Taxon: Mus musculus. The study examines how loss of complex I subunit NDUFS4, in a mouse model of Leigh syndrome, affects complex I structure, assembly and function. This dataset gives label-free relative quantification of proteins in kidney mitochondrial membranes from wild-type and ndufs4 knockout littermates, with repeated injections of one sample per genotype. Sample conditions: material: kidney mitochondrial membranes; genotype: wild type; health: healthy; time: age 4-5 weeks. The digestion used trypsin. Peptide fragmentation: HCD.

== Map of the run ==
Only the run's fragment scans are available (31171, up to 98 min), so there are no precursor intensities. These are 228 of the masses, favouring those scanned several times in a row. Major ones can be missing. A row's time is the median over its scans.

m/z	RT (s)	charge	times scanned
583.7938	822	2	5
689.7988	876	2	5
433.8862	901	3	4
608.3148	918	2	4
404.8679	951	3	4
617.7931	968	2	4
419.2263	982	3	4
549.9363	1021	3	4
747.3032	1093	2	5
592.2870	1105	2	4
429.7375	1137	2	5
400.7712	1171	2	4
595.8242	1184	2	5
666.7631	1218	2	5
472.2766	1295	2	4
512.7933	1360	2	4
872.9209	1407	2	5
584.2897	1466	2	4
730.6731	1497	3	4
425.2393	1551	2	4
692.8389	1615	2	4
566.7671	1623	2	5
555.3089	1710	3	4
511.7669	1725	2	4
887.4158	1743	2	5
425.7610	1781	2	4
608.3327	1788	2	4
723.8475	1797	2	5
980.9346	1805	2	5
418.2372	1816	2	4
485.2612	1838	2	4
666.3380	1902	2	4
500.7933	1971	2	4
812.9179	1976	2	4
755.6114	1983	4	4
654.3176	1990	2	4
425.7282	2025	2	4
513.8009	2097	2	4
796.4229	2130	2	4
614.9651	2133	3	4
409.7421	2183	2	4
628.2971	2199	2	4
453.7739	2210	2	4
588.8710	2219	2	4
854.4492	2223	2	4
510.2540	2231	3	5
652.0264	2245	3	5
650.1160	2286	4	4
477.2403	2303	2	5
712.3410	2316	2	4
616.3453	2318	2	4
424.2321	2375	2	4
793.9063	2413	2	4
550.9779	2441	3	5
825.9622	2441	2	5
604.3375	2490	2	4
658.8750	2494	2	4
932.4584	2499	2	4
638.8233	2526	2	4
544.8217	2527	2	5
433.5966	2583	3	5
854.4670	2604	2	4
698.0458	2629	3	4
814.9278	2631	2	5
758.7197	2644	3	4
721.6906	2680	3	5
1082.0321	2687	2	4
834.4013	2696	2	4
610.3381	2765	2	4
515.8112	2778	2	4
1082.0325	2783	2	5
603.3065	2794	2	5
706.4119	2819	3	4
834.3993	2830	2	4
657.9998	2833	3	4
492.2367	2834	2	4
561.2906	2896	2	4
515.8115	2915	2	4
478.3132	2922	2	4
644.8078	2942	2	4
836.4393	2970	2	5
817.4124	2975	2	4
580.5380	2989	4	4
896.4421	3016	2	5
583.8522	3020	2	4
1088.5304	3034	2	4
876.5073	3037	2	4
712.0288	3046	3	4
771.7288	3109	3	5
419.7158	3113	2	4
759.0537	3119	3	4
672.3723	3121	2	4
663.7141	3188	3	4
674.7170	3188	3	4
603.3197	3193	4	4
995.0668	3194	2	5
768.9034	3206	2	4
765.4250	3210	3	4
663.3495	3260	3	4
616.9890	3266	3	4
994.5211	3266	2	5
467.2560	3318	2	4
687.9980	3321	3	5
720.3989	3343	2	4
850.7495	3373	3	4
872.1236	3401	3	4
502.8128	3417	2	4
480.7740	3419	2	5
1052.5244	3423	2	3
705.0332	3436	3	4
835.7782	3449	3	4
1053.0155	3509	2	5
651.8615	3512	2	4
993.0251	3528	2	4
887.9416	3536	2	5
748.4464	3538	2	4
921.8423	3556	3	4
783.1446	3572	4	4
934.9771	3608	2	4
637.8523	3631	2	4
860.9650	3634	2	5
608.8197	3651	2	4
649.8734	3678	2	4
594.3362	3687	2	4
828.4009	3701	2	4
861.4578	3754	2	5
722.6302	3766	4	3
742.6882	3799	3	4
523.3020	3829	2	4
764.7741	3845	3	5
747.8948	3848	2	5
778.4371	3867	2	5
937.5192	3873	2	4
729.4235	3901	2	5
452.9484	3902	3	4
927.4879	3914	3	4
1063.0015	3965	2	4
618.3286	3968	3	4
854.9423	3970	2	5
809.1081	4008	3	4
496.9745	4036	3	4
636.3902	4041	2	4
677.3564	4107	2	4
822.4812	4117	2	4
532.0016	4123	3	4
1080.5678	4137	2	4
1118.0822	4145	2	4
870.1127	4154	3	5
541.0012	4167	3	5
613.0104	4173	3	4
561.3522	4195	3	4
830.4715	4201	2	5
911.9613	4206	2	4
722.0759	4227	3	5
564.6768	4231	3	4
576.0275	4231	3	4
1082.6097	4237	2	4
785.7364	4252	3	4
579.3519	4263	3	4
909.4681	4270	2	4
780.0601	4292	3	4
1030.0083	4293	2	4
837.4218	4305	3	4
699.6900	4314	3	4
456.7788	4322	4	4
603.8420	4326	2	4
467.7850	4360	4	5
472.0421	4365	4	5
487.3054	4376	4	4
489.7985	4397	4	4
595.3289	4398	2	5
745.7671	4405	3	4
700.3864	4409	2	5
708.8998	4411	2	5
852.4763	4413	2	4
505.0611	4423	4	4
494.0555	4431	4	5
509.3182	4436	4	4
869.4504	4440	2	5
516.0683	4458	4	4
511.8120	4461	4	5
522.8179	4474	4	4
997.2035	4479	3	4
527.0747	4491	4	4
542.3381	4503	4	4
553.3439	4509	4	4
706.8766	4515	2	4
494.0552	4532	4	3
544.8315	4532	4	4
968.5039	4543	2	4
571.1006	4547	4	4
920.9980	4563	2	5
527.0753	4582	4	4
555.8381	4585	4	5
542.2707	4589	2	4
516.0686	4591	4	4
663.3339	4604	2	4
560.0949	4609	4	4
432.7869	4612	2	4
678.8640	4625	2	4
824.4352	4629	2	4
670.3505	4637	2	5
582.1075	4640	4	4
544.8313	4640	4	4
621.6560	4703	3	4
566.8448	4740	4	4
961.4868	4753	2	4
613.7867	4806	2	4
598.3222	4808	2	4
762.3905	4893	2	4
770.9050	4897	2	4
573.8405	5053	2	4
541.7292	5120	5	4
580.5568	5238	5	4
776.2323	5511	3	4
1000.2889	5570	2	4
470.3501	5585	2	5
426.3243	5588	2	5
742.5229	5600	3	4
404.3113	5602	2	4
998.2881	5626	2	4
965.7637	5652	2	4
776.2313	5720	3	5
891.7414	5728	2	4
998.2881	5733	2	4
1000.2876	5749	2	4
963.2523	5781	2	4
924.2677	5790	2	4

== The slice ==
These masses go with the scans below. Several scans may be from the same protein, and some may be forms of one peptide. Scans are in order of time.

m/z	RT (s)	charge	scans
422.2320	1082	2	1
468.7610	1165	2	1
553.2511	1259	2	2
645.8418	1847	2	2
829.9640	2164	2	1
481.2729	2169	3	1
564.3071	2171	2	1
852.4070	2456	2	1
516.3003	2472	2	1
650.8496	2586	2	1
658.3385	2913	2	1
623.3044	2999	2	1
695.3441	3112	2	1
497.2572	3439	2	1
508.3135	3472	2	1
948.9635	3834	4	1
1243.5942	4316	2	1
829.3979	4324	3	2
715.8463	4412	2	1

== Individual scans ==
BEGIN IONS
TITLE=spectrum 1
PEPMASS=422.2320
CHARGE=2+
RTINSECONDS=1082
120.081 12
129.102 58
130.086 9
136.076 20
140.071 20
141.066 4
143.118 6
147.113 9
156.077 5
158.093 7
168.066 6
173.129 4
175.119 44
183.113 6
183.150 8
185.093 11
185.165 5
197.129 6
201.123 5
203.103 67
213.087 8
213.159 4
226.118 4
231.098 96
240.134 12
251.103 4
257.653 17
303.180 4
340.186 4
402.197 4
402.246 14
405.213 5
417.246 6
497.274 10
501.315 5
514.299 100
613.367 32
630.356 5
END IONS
Peptide candidates:
  TEVPLER | high, 95%
From: Pyruvate carboxylase, mitochondrial (Pc, Q05920)
Annotated peaks:
158.093: y1-NH3
175.119: y1
197.129: int(VP)
203.103: a2
213.087: b2-H2O
231.098: b2
257.653: y4²⁺
340.186: int(PLE)
417.246: y3
497.274: y4-NH3
514.299: y4
613.367: y5

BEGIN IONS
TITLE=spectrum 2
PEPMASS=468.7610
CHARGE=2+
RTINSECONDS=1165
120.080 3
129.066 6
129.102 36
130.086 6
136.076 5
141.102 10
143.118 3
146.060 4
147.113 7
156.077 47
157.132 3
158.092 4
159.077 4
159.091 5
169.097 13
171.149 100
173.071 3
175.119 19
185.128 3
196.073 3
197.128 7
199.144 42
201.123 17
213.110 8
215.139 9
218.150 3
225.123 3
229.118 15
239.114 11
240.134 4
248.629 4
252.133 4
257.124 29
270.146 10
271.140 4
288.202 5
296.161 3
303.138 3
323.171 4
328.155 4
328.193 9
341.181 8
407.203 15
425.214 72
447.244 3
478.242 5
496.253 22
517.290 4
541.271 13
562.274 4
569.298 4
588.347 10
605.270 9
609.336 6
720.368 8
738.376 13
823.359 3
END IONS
Peptide candidates:
  VVEIAPATH | very high, 99%
From: Pyruvate carboxylase, mitochondrial (Pc, Q05920)
Annotated peaks:
141.102: int(AP-CO)
156.077: y1
157.132: int(IA-CO)
169.097: int(AP)
171.149: a2
185.128: int(IA)
199.144: b2
201.123: int(VE-CO)
213.110: y4²⁺
229.118: int(VE)
239.114: y2-H2O
240.134: int(APA)
248.629: y5²⁺
252.133: int(PAT-H2O)
257.124: y2
270.146: int(PAT)
341.181: int(APAT)
407.203: y4-H2O
425.214: y4
478.242: y5-H2O
496.253: y5
609.336: y6
720.368: y7-H2O
738.376: y7

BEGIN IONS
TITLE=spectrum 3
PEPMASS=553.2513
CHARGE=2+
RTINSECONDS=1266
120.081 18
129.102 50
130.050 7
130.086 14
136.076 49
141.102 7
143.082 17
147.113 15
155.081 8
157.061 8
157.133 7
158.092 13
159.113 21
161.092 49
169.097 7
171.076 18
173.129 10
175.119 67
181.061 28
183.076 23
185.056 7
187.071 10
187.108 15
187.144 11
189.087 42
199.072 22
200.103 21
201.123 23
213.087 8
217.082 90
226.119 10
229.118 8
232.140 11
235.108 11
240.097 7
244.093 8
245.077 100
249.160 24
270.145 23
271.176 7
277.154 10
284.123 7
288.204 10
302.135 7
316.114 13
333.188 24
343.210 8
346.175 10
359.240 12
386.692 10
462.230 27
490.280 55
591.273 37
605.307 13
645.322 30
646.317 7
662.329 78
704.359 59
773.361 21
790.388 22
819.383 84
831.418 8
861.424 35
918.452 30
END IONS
Peptide candidates:
  DEAQGDMALR | very high, 99%
From: Unconventional myosin-VI (Myo6, Q64331)
Annotated peaks:
158.092: y1-NH3
175.119: y1
217.082: a2
245.077: b2
271.176: y2-NH3
288.204: y2
316.114: b3
359.240: y3
386.692: y7-H2O²⁺
490.280: y4
605.307: y5
662.329: y6
773.361: y7-NH3
790.388: y7
861.424: y8

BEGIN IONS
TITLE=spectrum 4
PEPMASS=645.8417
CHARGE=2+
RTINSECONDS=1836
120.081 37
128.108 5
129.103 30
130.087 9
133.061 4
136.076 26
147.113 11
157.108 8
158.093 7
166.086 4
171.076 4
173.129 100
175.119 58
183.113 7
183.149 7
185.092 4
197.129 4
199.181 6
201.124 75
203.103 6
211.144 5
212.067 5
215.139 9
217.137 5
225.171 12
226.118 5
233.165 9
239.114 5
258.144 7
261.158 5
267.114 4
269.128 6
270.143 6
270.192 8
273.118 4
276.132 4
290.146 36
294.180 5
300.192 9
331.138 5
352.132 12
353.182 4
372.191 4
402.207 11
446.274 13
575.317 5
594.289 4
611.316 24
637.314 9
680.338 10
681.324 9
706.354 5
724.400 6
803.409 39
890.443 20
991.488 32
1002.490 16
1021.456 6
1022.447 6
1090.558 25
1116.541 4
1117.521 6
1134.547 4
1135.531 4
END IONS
Peptide candidates:
  TVVTSPMEGTIR | very high, 99%
From: Pyruvate carboxylase, mitochondrial (Pc, Q05920)
Annotated peaks:
157.108: y1-H2O
158.093: y1-NH3
173.129: a2
175.119: y1
183.113: b2-H2O
185.092: int(SP)
197.129: int(TI-H2O)
201.124: b2
215.139: int(TI)
270.192: y2-H2O
300.192: b3
402.207: y7²⁺
446.274: y4
575.317: y5
706.354: y6
803.409: y7
890.443: y8
991.488: y9
1090.558: y10

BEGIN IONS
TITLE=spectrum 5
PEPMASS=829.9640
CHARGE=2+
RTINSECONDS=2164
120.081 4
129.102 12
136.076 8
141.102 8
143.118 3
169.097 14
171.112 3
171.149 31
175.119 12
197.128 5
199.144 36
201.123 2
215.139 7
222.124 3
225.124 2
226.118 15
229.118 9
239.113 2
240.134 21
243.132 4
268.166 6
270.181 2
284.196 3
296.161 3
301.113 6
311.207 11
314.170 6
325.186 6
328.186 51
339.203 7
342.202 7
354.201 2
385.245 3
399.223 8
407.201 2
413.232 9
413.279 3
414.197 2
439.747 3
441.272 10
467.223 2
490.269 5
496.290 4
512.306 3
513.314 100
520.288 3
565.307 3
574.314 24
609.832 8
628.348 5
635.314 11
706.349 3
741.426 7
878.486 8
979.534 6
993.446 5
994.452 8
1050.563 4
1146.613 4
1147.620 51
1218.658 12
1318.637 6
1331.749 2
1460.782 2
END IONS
Compared with scan 2, the neutral mass is about 722.41 Da heavier. The peaks in common include scan 2's b2. Shifted by that mass, divided by the ion's charge: that scan's y1 to 878.486 (y7 here), y2 to 979.534 (y8 here), y4 to 1147.620 (y10 here), y4²⁺ to 574.314 (y10²⁺ here), y5 to 1218.658 (y11 here).
Peptide candidates:
  VVEIAPATHLDPQLR | very high, 99%
From: Pyruvate carboxylase, mitochondrial (Pc, Q05920)
Annotated peaks:
141.102: int(AP-CO)
169.097: int(AP)
171.149: a2
175.119: y1
199.144: b2
201.123: int(VE-CO)
215.139: int(EI-CO)
225.124: int(EI-H2O)
226.118: int(PQ)
229.118: int(VE)
239.113: int(TH)
240.134: int(APA)
243.132: int(EI)
296.161: int(EIA-H2O)
314.170: int(EIA)
328.186: b3
339.203: int(PQL)
342.202: int(VEI)
407.201: int(PATH)
439.747: y7²⁺
441.272: b4
467.223: int(THLD)
490.269: y8²⁺
496.290: y4-NH3
512.306: b5
513.314: y4
520.288: int(PATHL)
565.307: y10-H2O²⁺
574.314: y10²⁺
609.832: y11²⁺
628.348: y5
635.314: int(PATHLD)
741.426: y6
878.486: y7
979.534: y8
1050.563: y9
1146.613: b11
1147.620: y10
1218.658: y11
1331.749: y12
1460.782: y13

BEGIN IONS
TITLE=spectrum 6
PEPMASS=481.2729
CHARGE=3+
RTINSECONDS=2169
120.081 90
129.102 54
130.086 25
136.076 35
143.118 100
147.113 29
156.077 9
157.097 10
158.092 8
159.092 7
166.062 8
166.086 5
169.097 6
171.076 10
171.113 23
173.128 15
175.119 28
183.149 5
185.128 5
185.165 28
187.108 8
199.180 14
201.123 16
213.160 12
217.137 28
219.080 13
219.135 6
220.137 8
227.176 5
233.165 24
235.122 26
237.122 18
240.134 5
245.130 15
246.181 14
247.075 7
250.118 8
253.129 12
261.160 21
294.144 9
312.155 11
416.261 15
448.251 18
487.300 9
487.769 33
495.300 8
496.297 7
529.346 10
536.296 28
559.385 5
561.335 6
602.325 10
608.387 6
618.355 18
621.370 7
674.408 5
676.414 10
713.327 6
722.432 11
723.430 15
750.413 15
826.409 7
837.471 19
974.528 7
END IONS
Peptide candidates:
  AVISPHYDSLLVK | very high, 99%
From: Pyruvate carboxylase, mitochondrial (Pc, Q05920)
Annotated peaks:
129.102: y1-H2O
130.086: y1-NH3
136.076: Y immonium
143.118: a2
147.113: y1
171.113: b2
246.181: y2
487.769: y8²⁺
536.296: y9²⁺
559.385: y5
674.408: y6
713.327: int(PHYDSL)
837.471: y7
974.528: y8

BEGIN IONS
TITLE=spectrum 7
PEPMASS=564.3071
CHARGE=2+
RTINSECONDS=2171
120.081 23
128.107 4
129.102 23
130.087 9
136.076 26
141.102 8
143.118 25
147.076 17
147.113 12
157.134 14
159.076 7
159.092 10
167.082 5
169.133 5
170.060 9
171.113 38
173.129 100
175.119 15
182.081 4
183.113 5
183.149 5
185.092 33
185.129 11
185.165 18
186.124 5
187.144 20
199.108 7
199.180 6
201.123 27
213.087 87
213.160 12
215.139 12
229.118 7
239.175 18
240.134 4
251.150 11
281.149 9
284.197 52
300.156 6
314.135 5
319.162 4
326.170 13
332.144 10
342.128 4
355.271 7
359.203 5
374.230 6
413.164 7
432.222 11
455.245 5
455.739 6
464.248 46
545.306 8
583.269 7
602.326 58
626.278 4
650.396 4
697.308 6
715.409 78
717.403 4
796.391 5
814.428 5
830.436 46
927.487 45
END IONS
Peptide candidates:
  SLPDLGLRQE | very high, 99%
From: Pyruvate carboxylase, mitochondrial (Pc, Q05920)
Annotated peaks:
173.129: a2
183.113: b2-H2O
201.123: b2
284.197: int(LGL)
326.170: int(LPD)
432.222: y3
455.245: y8-H2O²⁺
455.739: y8-NH3²⁺
464.248: y8²⁺
545.306: y4
602.326: y5
715.409: y6
830.436: y7
927.487: y8

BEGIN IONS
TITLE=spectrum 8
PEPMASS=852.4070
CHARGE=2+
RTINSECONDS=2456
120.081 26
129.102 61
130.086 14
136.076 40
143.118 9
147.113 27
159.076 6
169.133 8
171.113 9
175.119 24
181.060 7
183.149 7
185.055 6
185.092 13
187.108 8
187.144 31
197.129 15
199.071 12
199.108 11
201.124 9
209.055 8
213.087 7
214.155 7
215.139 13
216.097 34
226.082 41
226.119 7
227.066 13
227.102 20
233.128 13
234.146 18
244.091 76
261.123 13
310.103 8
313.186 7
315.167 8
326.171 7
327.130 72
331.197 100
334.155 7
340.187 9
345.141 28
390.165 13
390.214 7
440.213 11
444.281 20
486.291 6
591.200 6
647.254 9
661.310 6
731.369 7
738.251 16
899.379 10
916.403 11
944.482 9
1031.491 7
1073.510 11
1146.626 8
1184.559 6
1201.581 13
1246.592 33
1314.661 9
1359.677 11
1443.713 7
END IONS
Peptide candidates:
  YPEIQENVQAEIDR | high, 85%
From: Cytochrome P450 2J5 (Cyp2j5, O54749)
Annotated peaks:
136.076: Y immonium
175.119: y1
233.128: a2
261.123: b2
390.165: b3
731.369: y6
944.482: y8
1073.510: y9
1184.559: y10-NH3
1201.581: y10
1314.661: y11
1443.713: y12

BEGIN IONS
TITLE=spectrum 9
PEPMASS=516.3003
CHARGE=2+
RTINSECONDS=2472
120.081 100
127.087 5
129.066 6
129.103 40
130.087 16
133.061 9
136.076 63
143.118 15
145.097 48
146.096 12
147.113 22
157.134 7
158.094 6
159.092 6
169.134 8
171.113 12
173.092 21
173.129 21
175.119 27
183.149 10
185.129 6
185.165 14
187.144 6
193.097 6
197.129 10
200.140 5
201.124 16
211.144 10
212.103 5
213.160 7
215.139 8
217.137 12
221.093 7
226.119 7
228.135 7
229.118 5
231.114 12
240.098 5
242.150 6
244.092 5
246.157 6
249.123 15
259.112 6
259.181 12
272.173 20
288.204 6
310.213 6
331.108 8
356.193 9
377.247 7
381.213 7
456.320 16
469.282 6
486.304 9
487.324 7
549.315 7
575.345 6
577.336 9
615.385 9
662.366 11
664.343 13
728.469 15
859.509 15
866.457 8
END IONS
Peptide candidates:
  TAMLQNLLK | very high, 99%
From: Unconventional myosin-VI (Myo6, Q64331)
Annotated peaks:
129.103: y1-H2O
130.087: y1-NH3
145.097: a2
147.113: y1
173.092: b2
487.324: y4
615.385: y5
728.469: y6
859.509: y7

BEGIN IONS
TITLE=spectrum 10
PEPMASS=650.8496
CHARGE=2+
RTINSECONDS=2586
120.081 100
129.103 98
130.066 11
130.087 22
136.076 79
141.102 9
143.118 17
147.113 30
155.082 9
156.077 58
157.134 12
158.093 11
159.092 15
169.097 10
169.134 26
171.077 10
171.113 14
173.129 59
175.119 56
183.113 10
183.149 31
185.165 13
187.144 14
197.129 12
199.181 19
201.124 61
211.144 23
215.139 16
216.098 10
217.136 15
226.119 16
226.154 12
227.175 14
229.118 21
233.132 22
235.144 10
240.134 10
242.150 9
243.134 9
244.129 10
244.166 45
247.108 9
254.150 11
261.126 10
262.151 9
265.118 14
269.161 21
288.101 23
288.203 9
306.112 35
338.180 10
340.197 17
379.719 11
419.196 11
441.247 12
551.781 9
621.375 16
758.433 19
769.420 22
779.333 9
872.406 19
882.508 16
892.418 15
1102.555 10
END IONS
Peptide candidates:
  GTM(ox)ILTNLTALH | very high, 99%
From: Cytochrome P450 2J5 (Cyp2j5, O54749)
Annotated peaks:
156.077: y1
269.161: y2
288.101: b3-H2O
306.112: b3
340.197: y3
419.196: b4
441.247: y4
769.420: y7
882.508: y8

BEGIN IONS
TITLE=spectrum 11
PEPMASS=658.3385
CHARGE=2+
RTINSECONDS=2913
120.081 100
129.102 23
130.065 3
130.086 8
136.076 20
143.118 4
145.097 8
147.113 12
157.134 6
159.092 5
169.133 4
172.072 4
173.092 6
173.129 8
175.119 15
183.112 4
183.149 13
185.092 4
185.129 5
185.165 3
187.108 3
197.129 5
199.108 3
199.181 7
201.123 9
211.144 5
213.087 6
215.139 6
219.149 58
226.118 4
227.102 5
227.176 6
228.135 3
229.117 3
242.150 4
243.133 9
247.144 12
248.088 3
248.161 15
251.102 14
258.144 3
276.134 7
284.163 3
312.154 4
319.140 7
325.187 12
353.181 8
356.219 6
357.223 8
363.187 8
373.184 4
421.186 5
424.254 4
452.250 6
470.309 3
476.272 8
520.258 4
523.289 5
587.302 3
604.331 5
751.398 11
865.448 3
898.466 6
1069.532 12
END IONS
Peptide candidates:
  FVGNFFQIDTK | very high, 99%
From: Cytochrome P450 2J5 (Cyp2j5, O54749)
Annotated peaks:
120.081: F immonium
129.102: y1-H2O
130.086: y1-NH3
147.113: y1
172.072: int(GN)
201.123: int(ID-CO)
219.149: a2
229.117: int(ID)
242.150: int(QI)
247.144: b2
248.161: y2
276.134: int(FQ)
319.140: int(GNF)
363.187: y3
476.272: y4
587.302: y5-NH3
604.331: y5
751.398: y6
898.466: y7
1069.532: y9

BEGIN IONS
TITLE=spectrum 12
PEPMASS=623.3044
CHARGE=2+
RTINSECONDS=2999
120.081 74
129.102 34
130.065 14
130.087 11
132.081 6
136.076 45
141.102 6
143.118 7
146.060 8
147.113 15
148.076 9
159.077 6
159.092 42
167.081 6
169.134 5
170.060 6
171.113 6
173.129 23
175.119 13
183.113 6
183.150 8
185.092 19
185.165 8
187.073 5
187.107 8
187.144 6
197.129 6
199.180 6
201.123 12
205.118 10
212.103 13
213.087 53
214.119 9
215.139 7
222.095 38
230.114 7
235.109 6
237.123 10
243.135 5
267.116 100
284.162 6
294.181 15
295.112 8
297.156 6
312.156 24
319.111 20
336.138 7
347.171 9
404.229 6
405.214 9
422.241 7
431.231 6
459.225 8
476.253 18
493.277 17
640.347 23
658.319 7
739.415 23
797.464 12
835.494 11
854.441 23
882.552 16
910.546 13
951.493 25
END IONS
Peptide candidates:
  MYPDVFAQFK | very high, 99%
From: Pyruvate carboxylase, mitochondrial (Pc, Q05920)
Annotated peaks:
120.081: F immonium
129.102: y1-H2O
130.087: y1-NH3
136.076: Y immonium
147.113: y1
185.092: int(PD-CO)
213.087: int(PD)
267.116: a2
294.181: y2
295.112: b2
312.156: int(PDV)
347.171: int(FAQ)
404.229: y3-H2O
405.214: y3-NH3
422.241: y3
459.225: int(PDVF)
476.253: y8²⁺
493.277: y4
640.347: y5
658.319: int(PDVFAQ)
739.415: y6
854.441: y7
951.493: y8

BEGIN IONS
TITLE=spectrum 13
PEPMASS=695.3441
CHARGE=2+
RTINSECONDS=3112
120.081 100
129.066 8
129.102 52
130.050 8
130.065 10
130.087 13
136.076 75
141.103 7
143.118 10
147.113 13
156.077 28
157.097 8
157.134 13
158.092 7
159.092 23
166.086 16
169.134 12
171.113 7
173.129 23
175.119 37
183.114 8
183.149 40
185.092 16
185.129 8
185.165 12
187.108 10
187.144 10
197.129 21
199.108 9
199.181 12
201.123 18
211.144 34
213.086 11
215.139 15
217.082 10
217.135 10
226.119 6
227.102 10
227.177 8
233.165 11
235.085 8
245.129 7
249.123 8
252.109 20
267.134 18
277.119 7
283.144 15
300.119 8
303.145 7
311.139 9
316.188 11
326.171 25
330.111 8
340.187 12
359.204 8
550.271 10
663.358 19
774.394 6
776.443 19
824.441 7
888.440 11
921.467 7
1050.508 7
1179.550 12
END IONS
Peptide candidates:
  NHQGLLLMDTTF | high, 90%
From: Pyruvate carboxylase, mitochondrial (Pc, Q05920)
Annotated peaks:
120.081: F immonium
166.086: y1
235.085: b2-NH3
249.123: y2-H2O
252.109: b2
267.134: y2
550.271: b5
663.358: b6
776.443: b7

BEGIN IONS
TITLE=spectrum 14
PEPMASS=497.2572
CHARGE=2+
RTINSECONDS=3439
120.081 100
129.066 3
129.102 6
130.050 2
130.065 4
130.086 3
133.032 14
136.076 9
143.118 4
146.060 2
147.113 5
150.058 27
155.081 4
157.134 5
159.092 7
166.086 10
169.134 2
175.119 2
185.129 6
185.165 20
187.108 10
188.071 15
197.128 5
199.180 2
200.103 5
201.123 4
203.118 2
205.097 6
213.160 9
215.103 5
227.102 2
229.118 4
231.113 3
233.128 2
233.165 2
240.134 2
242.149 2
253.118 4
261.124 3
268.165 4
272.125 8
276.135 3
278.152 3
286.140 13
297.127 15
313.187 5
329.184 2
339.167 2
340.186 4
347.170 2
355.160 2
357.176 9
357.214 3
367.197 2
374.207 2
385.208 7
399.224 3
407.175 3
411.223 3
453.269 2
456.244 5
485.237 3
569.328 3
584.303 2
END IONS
Peptide candidates:
  IVGDLAQFM | very high, 98%
From: Pyruvate carboxylase, mitochondrial (Pc, Q05920)
Annotated peaks:
120.081: F immonium
150.058: y1
157.134: int(LA-CO)
185.129: int(LA)
185.165: a2
200.103: int(AQ)
201.123: int(DL-CO)
213.160: b2
229.118: int(DL)
272.125: int(VGD)
276.135: int(QF)
286.140: int(GDL)
297.127: y2
313.187: int(LAQ)
347.170: int(AQF)
357.176: int(GDLA)
357.214: a4
367.197: b4-H2O
385.208: b4
407.175: y3-H2O
569.328: b6

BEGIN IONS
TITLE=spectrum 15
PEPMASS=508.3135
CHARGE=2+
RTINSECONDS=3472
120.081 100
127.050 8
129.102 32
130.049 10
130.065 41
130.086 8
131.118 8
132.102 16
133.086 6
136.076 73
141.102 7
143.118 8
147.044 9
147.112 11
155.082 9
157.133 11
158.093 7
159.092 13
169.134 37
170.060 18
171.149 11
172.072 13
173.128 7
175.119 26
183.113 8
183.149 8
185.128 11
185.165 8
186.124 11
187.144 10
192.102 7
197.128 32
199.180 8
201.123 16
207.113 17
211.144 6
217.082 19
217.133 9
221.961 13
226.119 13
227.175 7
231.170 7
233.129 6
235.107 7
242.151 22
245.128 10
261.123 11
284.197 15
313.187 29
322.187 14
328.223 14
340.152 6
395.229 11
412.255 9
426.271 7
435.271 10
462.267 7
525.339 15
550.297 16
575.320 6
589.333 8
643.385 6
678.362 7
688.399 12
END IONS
Peptide candidates:
  LQALVYPVL | very high, 99%
From: Neutral cholesterol ester hydrolase 1 (Nceh1, Q8BLF1)
Annotated peaks:
132.102: y1
136.076: Y immonium
231.170: y2
242.151: b2
284.197: int(ALV)
313.187: b3
328.223: y3
412.255: int(QALV)
426.271: b4
525.339: b5
688.399: b6

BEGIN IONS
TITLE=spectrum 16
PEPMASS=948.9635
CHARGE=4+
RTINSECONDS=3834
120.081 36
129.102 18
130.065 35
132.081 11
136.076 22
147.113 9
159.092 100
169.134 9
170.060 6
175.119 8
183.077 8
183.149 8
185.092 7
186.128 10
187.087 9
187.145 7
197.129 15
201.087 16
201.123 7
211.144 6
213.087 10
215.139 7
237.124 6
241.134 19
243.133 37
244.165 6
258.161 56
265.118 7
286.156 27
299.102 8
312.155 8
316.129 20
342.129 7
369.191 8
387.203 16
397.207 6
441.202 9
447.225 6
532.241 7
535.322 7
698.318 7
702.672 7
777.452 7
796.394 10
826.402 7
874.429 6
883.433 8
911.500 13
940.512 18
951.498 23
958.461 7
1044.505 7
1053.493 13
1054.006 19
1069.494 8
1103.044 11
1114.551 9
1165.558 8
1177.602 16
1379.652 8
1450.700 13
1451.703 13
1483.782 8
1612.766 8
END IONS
Peptide candidates: unknown

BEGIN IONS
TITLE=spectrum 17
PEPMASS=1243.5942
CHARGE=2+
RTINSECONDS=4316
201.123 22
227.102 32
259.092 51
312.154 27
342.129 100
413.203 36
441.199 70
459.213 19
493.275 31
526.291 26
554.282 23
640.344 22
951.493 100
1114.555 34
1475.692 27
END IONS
Against scan 12, this peptide measures about 1240.58 Da heavier. Recurring here: that scan's y4, y5 and y8.
Peptide candidates:
  EEVTPEDVLSAAMYPDVFAQFK | high, 90%
From: Pyruvate carboxylase, mitochondrial (Pc, Q05920)
Annotated peaks:
201.123: int(VT)
227.102: int(PE)
259.092: b2
312.154: int(PDV)
342.129: int(PED)
441.199: b4-H2O
493.275: y4
554.282: int(PEDVL)
640.344: y5
951.493: y8
1114.555: y9

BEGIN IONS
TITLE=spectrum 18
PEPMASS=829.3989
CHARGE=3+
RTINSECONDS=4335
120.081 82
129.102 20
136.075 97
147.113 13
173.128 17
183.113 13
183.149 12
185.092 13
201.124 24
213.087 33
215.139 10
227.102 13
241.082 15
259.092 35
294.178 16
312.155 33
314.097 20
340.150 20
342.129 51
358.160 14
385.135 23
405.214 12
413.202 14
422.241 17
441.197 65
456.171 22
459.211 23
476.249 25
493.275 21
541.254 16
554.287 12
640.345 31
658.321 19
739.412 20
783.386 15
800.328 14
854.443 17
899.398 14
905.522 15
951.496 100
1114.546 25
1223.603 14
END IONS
The same neutral mass as scan 17, at another charge and at about the same time. Recurring here: that scan's b2, y4, y5, y8 and y9.
Peptide candidates:
  EEVTPEDVLSAAMYPDVFAQFK | very high, 99%
From: Pyruvate carboxylase, mitochondrial (Pc, Q05920)
Annotated peaks:
120.081: F immonium
129.102: y1-H2O
136.075: Y immonium
147.113: y1
173.128: int(VT-CO)
183.113: int(VT-H2O)
185.092: int(PD-CO)
201.124: int(VT)
213.087: int(PD)
227.102: int(PE)
241.082: b2-H2O
259.092: b2
294.178: y2
312.155: int(PDV)
340.150: b3-H2O
342.129: int(PED)
358.160: b3
405.214: y3-NH3
422.241: y3
441.197: b4-H2O
459.211: b4
476.249: y8²⁺
493.275: y4
640.345: y5
658.321: int(PDVFAQ)
739.412: y6
800.328: b7
854.443: y7
899.398: b8
951.496: y8
1114.546: y9

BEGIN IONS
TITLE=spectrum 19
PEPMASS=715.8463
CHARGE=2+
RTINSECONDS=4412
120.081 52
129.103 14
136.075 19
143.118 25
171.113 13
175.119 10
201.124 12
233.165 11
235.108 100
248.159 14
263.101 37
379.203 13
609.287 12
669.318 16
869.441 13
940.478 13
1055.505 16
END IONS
Peptide candidates:
  DFIDAFLTEMTK | very high, 99%
From: a variant or close relative of Cytochrome P450 2J5 (Cyp2j5, O54749)
Annotated peaks:
120.081: F immonium
129.103: y1-H2O
235.108: a2
248.159: y2
263.101: b2
379.203: y3
609.287: y5
869.441: y7
940.478: y8
1055.505: y9

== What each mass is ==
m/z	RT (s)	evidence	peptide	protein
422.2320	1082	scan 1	TEVPLER	Pc
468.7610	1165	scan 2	VVEIAPATH	Pc
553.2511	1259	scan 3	DEAQGDMALR	Myo6
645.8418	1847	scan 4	TVVTSPMEGTIR	Pc
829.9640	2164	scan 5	VVEIAPATHLDPQLR	Pc
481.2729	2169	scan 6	AVISPHYDSLLVK	Pc
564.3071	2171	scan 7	SLPDLGLRQE	Pc
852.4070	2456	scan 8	YPEIQENVQAEIDR	Cyp2j5
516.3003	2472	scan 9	TAMLQNLLK	Myo6
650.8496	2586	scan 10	GTM(ox)ILTNLTALH	Cyp2j5
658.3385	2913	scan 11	FVGNFFQIDTK	Cyp2j5
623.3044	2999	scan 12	MYPDVFAQFK	Pc
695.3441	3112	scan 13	NHQGLLLMDTTF	Pc
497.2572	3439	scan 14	IVGDLAQFM	Pc
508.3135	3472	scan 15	LQALVYPVL	Nceh1
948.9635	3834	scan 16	no label	-
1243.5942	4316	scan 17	EEVTPEDVLSAAMYPDVFAQFK	Pc
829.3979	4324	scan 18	EEVTPEDVLSAAMYPDVFAQFK	Pc
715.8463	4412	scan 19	DFIDAFLTEMTK	a variant or close relative of Cyp2j5

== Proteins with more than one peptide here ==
- Scans 1, 2, 4, 5, 6, 7, 12, 13, 14, 17 and 18: 10 peptides of Pyruvate carboxylase, mitochondrial (Pc, Q05920). These scans cover residues 274-288, 356-365, 416-428, 559-570, 824-830, 913-921, 1000-1021 and 1147-1158 of its 1178 residues.
- Scans 3 and 9: 2 peptides of Unconventional myosin-VI (Myo6, Q64331). These scans cover residues 1026-1035 and 1254-1262 of its 1262 residues.
- Scans 8, 10, 11 and 19: 4 peptides of Cytochrome P450 2J5 (Cyp2j5, O54749) or of its close relatives.